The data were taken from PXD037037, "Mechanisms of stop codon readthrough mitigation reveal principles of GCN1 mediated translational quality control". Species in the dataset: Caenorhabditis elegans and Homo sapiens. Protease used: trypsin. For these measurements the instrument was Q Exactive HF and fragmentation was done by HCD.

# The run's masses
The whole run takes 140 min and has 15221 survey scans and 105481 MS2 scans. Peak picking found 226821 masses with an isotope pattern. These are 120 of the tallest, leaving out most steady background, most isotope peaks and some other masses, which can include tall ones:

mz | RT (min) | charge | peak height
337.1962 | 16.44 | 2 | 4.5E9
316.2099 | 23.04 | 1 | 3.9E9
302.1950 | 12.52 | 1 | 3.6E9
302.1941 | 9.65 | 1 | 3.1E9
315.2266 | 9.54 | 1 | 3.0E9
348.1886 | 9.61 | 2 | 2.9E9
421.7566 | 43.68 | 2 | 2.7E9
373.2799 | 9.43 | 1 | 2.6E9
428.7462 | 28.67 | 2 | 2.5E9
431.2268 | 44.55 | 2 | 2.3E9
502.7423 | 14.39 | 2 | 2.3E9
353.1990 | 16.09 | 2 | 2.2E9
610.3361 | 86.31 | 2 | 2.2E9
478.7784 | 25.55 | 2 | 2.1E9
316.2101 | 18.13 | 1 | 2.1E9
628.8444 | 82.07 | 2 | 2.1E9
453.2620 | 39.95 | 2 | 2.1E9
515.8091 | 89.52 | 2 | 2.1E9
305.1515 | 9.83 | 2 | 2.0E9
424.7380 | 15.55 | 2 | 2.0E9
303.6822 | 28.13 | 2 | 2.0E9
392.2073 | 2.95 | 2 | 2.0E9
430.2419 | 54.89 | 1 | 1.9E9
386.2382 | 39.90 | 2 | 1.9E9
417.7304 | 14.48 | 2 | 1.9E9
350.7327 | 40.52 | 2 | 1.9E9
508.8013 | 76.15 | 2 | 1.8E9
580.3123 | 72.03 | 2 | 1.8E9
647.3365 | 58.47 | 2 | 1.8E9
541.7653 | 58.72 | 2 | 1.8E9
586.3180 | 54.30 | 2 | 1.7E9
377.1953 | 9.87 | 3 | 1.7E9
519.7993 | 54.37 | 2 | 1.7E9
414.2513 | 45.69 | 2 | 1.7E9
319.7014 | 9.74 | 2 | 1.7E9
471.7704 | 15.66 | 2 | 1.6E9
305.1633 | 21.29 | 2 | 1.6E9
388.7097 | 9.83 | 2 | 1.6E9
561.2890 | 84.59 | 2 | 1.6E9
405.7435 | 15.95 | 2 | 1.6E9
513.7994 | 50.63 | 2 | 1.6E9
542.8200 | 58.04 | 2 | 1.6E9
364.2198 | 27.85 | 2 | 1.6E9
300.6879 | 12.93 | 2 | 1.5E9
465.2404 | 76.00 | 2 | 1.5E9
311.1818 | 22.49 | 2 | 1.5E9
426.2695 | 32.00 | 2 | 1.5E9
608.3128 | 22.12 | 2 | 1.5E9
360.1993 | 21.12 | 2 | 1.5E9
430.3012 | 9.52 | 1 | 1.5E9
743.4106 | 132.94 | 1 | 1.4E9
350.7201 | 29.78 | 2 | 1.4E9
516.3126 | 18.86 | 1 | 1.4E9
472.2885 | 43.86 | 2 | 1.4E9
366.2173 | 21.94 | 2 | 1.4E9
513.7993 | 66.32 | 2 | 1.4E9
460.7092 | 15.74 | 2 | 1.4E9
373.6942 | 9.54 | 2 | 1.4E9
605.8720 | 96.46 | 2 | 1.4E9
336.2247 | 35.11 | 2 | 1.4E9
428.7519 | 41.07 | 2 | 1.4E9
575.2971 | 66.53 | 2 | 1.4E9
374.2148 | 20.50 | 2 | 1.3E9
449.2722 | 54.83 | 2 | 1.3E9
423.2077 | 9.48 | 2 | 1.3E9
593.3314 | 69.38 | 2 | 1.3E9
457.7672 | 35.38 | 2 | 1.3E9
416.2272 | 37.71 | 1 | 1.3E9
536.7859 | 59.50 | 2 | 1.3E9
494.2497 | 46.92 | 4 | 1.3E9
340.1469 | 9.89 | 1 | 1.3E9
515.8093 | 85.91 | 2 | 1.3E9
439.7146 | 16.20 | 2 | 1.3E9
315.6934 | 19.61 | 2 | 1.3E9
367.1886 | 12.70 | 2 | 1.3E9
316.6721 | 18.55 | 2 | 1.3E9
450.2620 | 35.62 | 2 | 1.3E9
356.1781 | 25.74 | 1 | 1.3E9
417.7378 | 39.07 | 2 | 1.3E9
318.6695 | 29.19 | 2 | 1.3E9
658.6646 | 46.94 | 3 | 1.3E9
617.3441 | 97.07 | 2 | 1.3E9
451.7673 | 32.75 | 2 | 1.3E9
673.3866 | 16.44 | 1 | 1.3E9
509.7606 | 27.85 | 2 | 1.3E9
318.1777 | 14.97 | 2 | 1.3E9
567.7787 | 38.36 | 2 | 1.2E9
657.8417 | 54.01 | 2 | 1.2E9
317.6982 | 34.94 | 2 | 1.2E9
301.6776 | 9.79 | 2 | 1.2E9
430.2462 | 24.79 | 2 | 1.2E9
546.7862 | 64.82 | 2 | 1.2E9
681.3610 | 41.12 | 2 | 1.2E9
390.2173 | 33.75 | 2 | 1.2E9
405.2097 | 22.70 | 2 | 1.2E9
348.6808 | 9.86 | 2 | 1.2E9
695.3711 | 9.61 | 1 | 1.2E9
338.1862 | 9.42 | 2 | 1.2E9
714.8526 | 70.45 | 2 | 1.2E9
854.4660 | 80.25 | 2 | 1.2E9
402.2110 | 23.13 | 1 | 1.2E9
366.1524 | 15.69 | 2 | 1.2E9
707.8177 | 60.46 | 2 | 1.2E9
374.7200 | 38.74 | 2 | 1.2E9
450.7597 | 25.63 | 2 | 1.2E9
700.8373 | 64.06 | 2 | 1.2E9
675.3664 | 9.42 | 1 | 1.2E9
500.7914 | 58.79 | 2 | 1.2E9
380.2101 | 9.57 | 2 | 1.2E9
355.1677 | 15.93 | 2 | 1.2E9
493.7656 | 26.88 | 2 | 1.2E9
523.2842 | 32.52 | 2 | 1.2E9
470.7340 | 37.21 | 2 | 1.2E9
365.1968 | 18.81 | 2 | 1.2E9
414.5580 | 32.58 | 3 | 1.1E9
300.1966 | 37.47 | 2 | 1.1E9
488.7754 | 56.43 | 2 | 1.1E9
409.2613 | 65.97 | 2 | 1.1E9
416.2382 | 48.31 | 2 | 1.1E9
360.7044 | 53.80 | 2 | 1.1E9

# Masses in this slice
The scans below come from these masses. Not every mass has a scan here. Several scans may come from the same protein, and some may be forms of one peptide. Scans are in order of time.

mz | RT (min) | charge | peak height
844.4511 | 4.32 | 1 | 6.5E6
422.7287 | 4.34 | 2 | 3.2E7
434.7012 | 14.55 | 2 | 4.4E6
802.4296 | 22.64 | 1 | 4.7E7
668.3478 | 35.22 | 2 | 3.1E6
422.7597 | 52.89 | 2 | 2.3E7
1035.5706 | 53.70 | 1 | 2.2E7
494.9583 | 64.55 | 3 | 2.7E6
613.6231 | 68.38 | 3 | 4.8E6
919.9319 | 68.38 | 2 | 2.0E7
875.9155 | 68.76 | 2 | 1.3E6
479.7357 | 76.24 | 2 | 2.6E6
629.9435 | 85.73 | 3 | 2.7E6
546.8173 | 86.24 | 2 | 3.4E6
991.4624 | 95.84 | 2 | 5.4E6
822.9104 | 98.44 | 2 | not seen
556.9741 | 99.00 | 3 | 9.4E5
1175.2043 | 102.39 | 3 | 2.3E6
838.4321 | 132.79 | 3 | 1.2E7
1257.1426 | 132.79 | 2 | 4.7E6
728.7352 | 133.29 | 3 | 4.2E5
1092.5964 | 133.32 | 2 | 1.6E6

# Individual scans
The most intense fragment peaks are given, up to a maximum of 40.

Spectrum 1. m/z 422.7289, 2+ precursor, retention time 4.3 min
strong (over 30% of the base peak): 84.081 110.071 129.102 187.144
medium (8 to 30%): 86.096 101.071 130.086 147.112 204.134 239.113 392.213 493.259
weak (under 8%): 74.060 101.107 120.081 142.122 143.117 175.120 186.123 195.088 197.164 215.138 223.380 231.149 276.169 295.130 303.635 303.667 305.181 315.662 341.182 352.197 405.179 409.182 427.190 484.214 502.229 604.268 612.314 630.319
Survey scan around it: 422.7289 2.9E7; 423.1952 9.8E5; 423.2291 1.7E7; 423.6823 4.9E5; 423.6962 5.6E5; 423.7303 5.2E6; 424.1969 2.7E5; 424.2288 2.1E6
Fragment matches: 147.112 (y1), 204.134 (y2), 305.181 (y3), 392.213 (y4), 493.259 (y5), 630.319 (y6), 315.662 (y6^2), 215.138 (b2), 352.197 (b3), 129.102 (y1-18), 130.086 (y1-17), 186.123 (y2-18), 74.060 (a1), 187.144 (a2), 239.113 (int. HT), 427.190 (int. HTST), 84.081 (immonium K-17), 86.096 (immonium L/I), 101.107 (immonium K), 110.071 (immonium H)
Proposed peptide: TIHTSTGK - 99%
Protein: Delta(14)-sterol reductase LBR (LBR, Q14739, Homo sapiens)

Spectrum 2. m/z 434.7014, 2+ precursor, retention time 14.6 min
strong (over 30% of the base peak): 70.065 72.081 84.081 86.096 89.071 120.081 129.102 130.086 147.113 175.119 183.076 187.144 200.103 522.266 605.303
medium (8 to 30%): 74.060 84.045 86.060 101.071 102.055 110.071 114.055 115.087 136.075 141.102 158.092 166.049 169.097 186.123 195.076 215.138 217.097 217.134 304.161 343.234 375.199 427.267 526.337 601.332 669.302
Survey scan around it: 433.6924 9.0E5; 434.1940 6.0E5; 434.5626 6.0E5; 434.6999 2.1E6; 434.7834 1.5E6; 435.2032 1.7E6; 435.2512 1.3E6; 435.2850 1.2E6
Fragment matches: 175.119 (y1), 304.161 (y2), 375.199 (y3), 522.266 (y4), 669.302 (y5), 200.103 (b2), 158.092 (y1-17), 605.303 (y5-64), 183.076 (b2-17), 84.045 (immonium E-18), 101.071 (immonium Q), 102.055 (immonium E), 120.081 (immonium F)
Proposed peptide: AQM(+15.99)FAER - 99%
Protein: Probable ATP-dependent RNA helicase DDX27 (DDX27, Q96GQ7, Homo sapiens)

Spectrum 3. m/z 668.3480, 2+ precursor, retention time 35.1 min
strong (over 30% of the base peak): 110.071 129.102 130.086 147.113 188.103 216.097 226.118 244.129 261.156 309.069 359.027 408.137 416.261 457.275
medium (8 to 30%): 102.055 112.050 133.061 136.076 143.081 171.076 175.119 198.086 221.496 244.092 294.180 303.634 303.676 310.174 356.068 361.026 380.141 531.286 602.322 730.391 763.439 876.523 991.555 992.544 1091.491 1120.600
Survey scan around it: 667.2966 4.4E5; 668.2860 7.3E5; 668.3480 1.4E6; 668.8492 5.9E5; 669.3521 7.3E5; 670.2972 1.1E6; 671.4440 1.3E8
Fragment matches: 147.113 (y1), 310.174 (y2), 763.439 (y6), 876.523 (y7), 991.555 (y8), 1120.600 (y9), 216.097 (b2), 129.102 (y1-18), 130.086 (y1-17), 602.322 (y10-18^2), 198.086 (b2-18), 188.103 (a2), 102.055 (immonium E), 136.076 (immonium Y)
Proposed peptide: NTEDLSRPLYK - 99%
Protein: Polypeptide N-acetylgalactosaminyltransferase 4 (GALNT4, Q8N4A0, Homo sapiens)

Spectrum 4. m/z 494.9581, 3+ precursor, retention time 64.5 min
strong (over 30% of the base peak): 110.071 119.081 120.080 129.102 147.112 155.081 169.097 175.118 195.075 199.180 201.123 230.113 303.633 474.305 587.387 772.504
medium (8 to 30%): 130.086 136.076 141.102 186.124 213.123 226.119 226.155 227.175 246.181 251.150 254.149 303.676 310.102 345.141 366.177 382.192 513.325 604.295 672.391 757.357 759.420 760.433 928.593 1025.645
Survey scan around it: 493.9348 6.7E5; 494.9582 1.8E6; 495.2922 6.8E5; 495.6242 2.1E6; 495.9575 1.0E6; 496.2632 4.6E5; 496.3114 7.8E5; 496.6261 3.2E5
Fragment matches: 175.118 (y1), 474.305 (y4), 587.387 (y5), 772.504 (y6), 928.593 (y8), 1025.645 (y9), 513.325 (y9^2), 230.113 (b2), 345.141 (b3), 254.149 (int. PGV)
Proposed peptide: TQDLPGVK(+57.02)LTVVR - 90%
Protein: Small ribosomal subunit protein uS12m (MRPS12, O15235, Homo sapiens)

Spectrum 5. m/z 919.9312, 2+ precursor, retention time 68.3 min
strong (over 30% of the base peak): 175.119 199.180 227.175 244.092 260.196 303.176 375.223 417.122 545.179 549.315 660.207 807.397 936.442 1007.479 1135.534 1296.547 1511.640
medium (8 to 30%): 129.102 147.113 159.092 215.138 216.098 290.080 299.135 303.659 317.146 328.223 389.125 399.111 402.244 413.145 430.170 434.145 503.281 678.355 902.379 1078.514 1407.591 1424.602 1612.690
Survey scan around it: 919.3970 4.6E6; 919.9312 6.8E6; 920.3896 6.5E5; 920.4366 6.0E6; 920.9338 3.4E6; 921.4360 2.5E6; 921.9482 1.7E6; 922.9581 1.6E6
Fragment matches: 175.119 (y1), 303.176 (y2), 402.244 (y3), 549.315 (y4), 678.355 (y5), 807.397 (y6), 936.442 (y7), 1007.479 (y8), 1078.514 (y9), 1135.534 (y10), 1424.602 (y12), 1511.640 (y13), 1612.690 (y14), 227.175 (b2), 328.223 (b3), 1407.591 (y12-17), 199.180 (a2), 215.138 (int. LT), 290.080 (int. Q(+0.98)C(+57.02))
Proposed peptide: LLTSQ(+0.98)C(+57.02)GAAEEEFVQR - 95%
Protein: Small ribosomal subunit protein uS9m (MRPS9, P82933, Homo sapiens)

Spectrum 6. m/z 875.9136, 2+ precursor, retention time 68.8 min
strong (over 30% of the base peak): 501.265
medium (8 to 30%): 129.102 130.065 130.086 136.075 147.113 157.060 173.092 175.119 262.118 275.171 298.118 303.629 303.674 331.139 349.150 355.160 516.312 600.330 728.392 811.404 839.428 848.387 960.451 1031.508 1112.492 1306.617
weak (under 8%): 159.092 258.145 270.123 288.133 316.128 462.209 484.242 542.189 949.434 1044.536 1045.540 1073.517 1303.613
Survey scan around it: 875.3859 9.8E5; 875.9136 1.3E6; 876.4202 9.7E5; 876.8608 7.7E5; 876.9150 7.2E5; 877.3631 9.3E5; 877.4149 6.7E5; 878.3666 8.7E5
Fragment matches: 147.113 (y1), 275.171 (y2), 501.265 (y4), 600.330 (y5), 960.451 (y8), 1073.517 (y9), 1303.613 (y11), 262.118 (b2), 349.150 (b3), 129.102 (y1-18), 130.086 (y1-17), 258.145 (y2-17), 484.242 (y4-17), 331.139 (b3-18), 355.160 (int. PEQ)
Proposed peptide: FNSVTELC(+57.02)AEVPEQK - 99%
Protein: Polypeptide N-acetylgalactosaminyltransferase 4 (GALNT4, Q8N4A0, Homo sapiens)
Likely co-fragmented peptide: EWEDFSTQPDAQGLK, 2+, precursor 875.89. Ions: 316.128 (b2), 516.312 (y5), 728.392 (y7), 1044.536 (y10), 1306.617 (y12)

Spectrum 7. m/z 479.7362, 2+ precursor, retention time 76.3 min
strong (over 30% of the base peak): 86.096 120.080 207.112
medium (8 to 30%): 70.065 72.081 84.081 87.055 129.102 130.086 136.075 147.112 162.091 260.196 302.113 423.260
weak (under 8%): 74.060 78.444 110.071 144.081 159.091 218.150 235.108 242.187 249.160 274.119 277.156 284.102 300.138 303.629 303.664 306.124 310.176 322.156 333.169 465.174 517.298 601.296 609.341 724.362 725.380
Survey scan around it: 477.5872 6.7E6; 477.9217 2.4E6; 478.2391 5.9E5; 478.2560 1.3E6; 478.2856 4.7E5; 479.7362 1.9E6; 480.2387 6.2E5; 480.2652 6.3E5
Fragment matches: 147.112 (y1), 260.196 (y2), 423.260 (y3), 609.341 (y4), 724.362 (y5), 235.108 (b2), 129.102 (y1-18), 130.086 (y1-17), 242.187 (y2-18), 207.112 (a2), 249.160 (int. YL-28), 274.119 (int. DW-28), 277.156 (int. YL), 302.113 (int. DW), 465.174 (int. DWY), 84.081 (immonium K-17), 86.096 (immonium L/I), 120.080 (immonium F), 136.075 (immonium Y), 159.091 (immonium W)
Proposed peptide: SFDWYLK - 98%
Protein: Polypeptide N-acetylgalactosaminyltransferase 4 (GALNT4, Q8N4A0, Homo sapiens) (or a close relative)

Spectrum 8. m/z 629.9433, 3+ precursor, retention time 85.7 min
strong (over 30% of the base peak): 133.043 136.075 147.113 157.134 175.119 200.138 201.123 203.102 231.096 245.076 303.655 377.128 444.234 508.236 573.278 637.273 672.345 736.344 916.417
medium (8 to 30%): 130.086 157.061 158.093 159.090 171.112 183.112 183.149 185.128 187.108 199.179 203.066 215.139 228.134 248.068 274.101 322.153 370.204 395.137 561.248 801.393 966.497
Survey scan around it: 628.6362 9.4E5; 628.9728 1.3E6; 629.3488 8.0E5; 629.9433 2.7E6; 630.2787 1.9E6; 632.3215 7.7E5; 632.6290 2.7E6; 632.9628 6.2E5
Fragment matches: 175.119 (y1), 322.153 (y2), 508.236 (y3), 637.273 (y4), 736.344 (y5), 185.128 (b2), 158.093 (y1-17), 444.234 (y3-64), 573.278 (y4-64), 672.345 (y5-64), 801.393 (y6-64), 916.417 (y7-64), 561.248 (b5-18), 157.134 (a2), 377.128 (int. C(+57.02)SF-18), 395.137 (int. C(+57.02)SF), 133.043 (immonium C(cam)), 159.090 (immonium W)
Proposed peptide: ALC(+57.02)SFVTEDEVEWM(+15.99)R - 90%
Protein: Small ribosomal subunit protein uS9m (MRPS9, P82933, Homo sapiens)

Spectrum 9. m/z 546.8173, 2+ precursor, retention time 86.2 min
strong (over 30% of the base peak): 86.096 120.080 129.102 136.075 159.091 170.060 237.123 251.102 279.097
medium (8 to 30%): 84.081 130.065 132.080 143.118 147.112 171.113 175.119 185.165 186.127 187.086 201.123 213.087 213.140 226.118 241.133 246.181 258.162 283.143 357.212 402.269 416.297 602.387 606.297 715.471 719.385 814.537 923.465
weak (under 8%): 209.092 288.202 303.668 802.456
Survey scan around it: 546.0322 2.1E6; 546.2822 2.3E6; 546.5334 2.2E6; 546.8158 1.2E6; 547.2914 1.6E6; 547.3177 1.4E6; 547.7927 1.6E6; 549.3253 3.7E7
Fragment matches: 147.112 (y1), 246.181 (y2), 402.269 (y4), 602.387 (y6), 715.471 (y7), 814.537 (y8), 279.097 (b2), 129.102 (y1-18), 251.102 (a2), 357.212 (int. SLGV), 84.081 (immonium K-17), 86.096 (immonium L/I), 136.075 (immonium Y)
Proposed peptide: DYVISLGVVK - 99%
Protein: Importin subunit alpha-3 (KPNA4, O00629, Homo sapiens) (or a close relative)

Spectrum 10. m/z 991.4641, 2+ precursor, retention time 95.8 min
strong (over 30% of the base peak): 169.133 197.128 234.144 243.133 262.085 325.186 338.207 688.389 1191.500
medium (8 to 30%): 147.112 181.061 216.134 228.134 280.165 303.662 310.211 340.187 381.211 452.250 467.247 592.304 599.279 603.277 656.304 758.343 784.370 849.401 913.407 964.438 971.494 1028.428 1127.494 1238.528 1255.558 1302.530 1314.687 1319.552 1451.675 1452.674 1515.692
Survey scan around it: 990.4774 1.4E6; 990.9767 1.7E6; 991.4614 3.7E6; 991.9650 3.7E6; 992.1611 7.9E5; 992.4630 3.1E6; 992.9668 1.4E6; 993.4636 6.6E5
Fragment matches: 147.112 (y1), 234.144 (y2), 381.211 (y3), 452.250 (y4), 599.279 (y5), 656.304 (y6), 784.370 (y7), 913.407 (y8), 1028.428 (y9), 1191.500 (y10), 1319.552 (y11), 1515.692 (y13), 758.343 (y13^2), 338.207 (b3), 467.247 (b4), 216.134 (y2-18), 592.304 (y6-64), 964.438 (y9-64), 1127.494 (y10-64), 1255.558 (y11-64), 1302.530 (y11-17), 1451.675 (y13-64), 197.128 (a2), 310.211 (a3), 228.134 (int. VQ), 243.133 (int. IE), 325.186 (int. PVQ), 340.187 (int. IEP), 603.277 (int. PVQYD), 1452.674 (y13-64 M+1)
Proposed peptide: (-17.03)-QLIEPVQYDEQGM(+15.99)AFSK - 99%
Protein: Small ribosomal subunit protein uS9m (MRPS9, P82933, Homo sapiens)

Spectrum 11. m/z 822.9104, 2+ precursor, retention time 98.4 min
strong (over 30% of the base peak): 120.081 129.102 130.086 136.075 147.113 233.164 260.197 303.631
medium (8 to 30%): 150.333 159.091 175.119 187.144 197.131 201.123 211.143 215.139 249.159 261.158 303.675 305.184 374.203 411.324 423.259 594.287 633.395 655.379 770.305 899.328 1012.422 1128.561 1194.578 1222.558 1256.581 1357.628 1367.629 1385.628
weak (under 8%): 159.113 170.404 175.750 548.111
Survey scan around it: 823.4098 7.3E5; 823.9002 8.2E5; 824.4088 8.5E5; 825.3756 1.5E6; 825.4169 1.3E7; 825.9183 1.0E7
Fragment matches: 147.113 (y1), 260.197 (y2), 423.259 (y3), 633.395 (y5), 261.158 (b2), 770.305 (b6), 899.328 (b7), 1012.422 (b8), 1222.558 (b10), 1385.628 (b11), 129.102 (y1-18), 130.086 (y1-17), 233.164 (a2), 1357.628 (a11), 211.143 (int. IP), 120.081 (immonium F), 136.075 (immonium Y)
Proposed peptide: LFQEDDEIPLYLK with a sodium ion in place of a proton (+21.982 Da) (unlocalised) - 90%
Protein: Cytochrome c oxidase subunit 7A2, mitochondrial (COX7A2, P14406, Homo sapiens)

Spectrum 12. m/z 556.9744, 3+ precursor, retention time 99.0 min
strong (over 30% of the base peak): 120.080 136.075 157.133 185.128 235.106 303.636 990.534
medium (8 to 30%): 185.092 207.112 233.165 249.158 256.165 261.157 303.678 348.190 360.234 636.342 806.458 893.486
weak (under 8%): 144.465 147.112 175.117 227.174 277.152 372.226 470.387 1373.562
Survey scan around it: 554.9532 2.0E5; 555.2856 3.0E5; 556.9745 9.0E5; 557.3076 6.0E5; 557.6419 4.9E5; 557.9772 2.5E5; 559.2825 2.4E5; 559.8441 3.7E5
Fragment matches: 175.117 (y1), 360.234 (y2), 636.342 (y4), 806.458 (y6), 893.486 (y7), 990.534 (y8), 185.128 (b2), 256.165 (b3), 157.133 (a2), 185.092 (int. PS), 207.112 (int. AY-28), 233.165 (int. LF-28), 235.106 (int. AY), 249.158 (int. YL-28), 261.157 (int. LF), 277.152 (int. YL), 348.190 (int. IAY), 120.080 (immonium F), 136.075 (immonium Y)
Proposed peptide: AIAYLFPSGLFEK(+57.02)R - 75%
Protein: Small ribosomal subunit protein uS9m (MRPS9, P82933, Homo sapiens), if the peptide is right

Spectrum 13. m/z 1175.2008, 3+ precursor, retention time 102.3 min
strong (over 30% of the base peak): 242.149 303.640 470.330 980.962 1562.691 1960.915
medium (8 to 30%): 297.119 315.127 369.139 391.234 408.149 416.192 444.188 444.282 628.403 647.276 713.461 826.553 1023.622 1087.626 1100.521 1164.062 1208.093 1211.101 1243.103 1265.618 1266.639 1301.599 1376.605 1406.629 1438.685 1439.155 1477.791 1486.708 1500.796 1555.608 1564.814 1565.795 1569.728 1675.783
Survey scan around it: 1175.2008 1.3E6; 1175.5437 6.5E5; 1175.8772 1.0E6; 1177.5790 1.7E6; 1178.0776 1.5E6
Fragment matches: 470.330 (y4), 713.461 (y6), 826.553 (y7), 1087.626 (y9), 1477.791 (y12), 1564.814 (y13), 1100.521 (y18^2), 1208.093 (y20^2), 1439.155 (y24^2), 1569.728 (y27^2), 315.127 (b3), 647.276 (b7), 1023.622 (y9-64), 297.119 (b3-18), 369.139 (b4-17)
Proposed peptide: GQEAGGFFEDASQYDEN(+0.98)LSFQDM(+15.99)NLSRPLLK - 45%; alternatively GQEAGGFFEDASQYDENLSFQDM(+15.99)NLSRPLLK via the M+1 peak - 5%; alternatively GQEAGGFFEDASQ(+0.98)YDENLSFQDM(+15.99)NLSRPLLK - 5%
Protein: Probable ATP-dependent RNA helicase DDX27 (DDX27, Q96GQ7, Homo sapiens), if the peptide is right

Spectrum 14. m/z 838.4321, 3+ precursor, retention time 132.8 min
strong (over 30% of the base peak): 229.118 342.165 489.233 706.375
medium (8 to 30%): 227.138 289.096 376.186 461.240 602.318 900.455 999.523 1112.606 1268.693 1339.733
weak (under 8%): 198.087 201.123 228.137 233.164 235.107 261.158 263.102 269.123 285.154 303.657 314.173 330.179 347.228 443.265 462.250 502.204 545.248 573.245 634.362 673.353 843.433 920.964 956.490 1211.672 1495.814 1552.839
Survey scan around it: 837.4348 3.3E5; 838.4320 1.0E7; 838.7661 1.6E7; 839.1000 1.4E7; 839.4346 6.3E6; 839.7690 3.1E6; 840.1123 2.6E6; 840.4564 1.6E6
Fragment matches: 347.228 (y3), 462.250 (y4), 706.375 (y6), 843.433 (y7), 900.455 (y8), 999.523 (y9), 1112.606 (y10), 1211.672 (y11), 1268.693 (y12), 1339.733 (y13), 1495.814 (y15), 1552.839 (y16), 920.964 (y19^2), 956.490 (y20^2), 227.138 (b2), 342.165 (b3), 489.233 (b4), 602.318 (b5), 673.353 (b6), 314.173 (a3), 461.240 (a4), 201.123 (int. TV), 229.118 (int. LD), 233.164 (int. FL-28), 235.107 (int. DF-28), 261.158 (int. FL), 263.102 (int. DF), 285.154 (int. AGGV), 289.096 (int. AGC(+57.02)), 376.186 (int. LDF)
Proposed peptide: (+42.01)-ALDFLAGC(+57.02)AGGVAGVLVGHPFDTVK - 99%
Protein: Mitochondrial basic amino acids transporter (SLC25A29, Q8N8R3, Homo sapiens)

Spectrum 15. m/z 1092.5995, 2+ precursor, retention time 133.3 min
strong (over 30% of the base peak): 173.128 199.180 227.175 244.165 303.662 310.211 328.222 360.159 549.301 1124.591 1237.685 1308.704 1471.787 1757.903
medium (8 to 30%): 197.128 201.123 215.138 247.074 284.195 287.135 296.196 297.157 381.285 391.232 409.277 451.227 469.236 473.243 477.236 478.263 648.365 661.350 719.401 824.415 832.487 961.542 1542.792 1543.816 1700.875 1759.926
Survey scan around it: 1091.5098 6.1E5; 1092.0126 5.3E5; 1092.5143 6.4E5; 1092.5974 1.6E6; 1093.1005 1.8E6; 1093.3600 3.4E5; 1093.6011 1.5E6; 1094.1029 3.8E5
Fragment matches: 244.165 (y2), 391.232 (y3), 478.263 (y4), 549.301 (y5), 648.365 (y6), 719.401 (y7), 832.487 (y8), 961.542 (y9), 1124.591 (y10), 1237.685 (y11), 1308.704 (y12), 1471.787 (y13), 1542.792 (y14), 1700.875 (y16), 1757.903 (y17), 227.175 (b2), 328.222 (b3), 310.211 (b3-18), 409.277 (b4-18), 199.180 (a2), 173.128 (int. TV-28), 197.128 (int. LT-18), 201.123 (int. TV), 215.138 (int. LT), 284.195 (int. LAV), 287.135 (int. GGTA)
Proposed peptide: ILTVGGTAYAIYELAVASFPK - 99%
Protein: Cytochrome c oxidase subunit 7A2, mitochondrial (COX7A2, P14406, Homo sapiens)

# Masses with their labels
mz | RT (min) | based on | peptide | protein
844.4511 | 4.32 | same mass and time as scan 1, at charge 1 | TIHTSTGK | LBR
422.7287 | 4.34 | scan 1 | TIHTSTGK | LBR
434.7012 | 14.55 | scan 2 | AQM(+15.99)FAER | DDX27
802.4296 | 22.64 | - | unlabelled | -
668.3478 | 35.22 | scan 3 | NTEDLSRPLYK | GALNT4
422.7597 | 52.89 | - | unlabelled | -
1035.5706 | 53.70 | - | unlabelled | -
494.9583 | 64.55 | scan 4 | TQDLPGVK(+57.02)LTVVR | MRPS12
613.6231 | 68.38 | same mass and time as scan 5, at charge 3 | LLTSQ(+0.98)C(+57.02)GAAEEEFVQR | MRPS9
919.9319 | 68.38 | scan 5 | LLTSQ(+0.98)C(+57.02)GAAEEEFVQR | MRPS9
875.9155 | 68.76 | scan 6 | FNSVTELC(+57.02)AEVPEQK | GALNT4
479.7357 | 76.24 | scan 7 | SFDWYLK | GALNT4 (or a close relative)
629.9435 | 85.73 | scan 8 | ALC(+57.02)SFVTEDEVEWM(+15.99)R | MRPS9
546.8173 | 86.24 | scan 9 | DYVISLGVVK | KPNA4 (or a close relative)
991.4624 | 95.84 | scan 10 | (-17.03)-QLIEPVQYDEQGM(+15.99)AFSK | MRPS9
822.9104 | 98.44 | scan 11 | LFQEDDEIPLYLK + a sodium ion in place of a proton (+21.982 Da) (site open) | COX7A2
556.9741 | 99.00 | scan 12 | AIAYLFPSGLFEK(+57.02)R (uncertain) | MRPS9, if the peptide is right
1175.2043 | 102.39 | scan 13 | GQEAGGFFEDASQYDEN(+0.98)LSFQDM(+15.99)NLSRPLLK (only a guess) | DDX27, if the peptide is right
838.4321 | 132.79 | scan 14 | (+42.01)-ALDFLAGC(+57.02)AGGVAGVLVGHPFDTVK | SLC25A29
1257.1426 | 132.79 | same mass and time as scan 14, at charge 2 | (+42.01)-ALDFLAGC(+57.02)AGGVAGVLVGHPFDTVK | SLC25A29
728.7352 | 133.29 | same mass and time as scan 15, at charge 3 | ILTVGGTAYAIYELAVASFPK | COX7A2
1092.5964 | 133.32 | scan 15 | ILTVGGTAYAIYELAVASFPK | COX7A2

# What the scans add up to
- Scans 3, 6 and 7: 3 peptides of Polypeptide N-acetylgalactosaminyltransferase 4 (GALNT4, Q8N4A0, Homo sapiens). These scans cover residues 55-65, 423-429 and 496-510 of its 578 residues. 1 of the peptides could also come from a close relative.
- Scans 5, 8 and 10: 3 peptides of Small ribosomal subunit protein uS9m (MRPS9, P82933, Homo sapiens). These scans cover residues 228-243, 255-271 and 351-365 of its 396 residues. Scan 12 may belong here too.
- Scans 11 and 15: 2 peptides of Cytochrome c oxidase subunit 7A2, mitochondrial (COX7A2, P14406, Homo sapiens). These scans cover residues 34-46 and 60-80 of its 83 residues.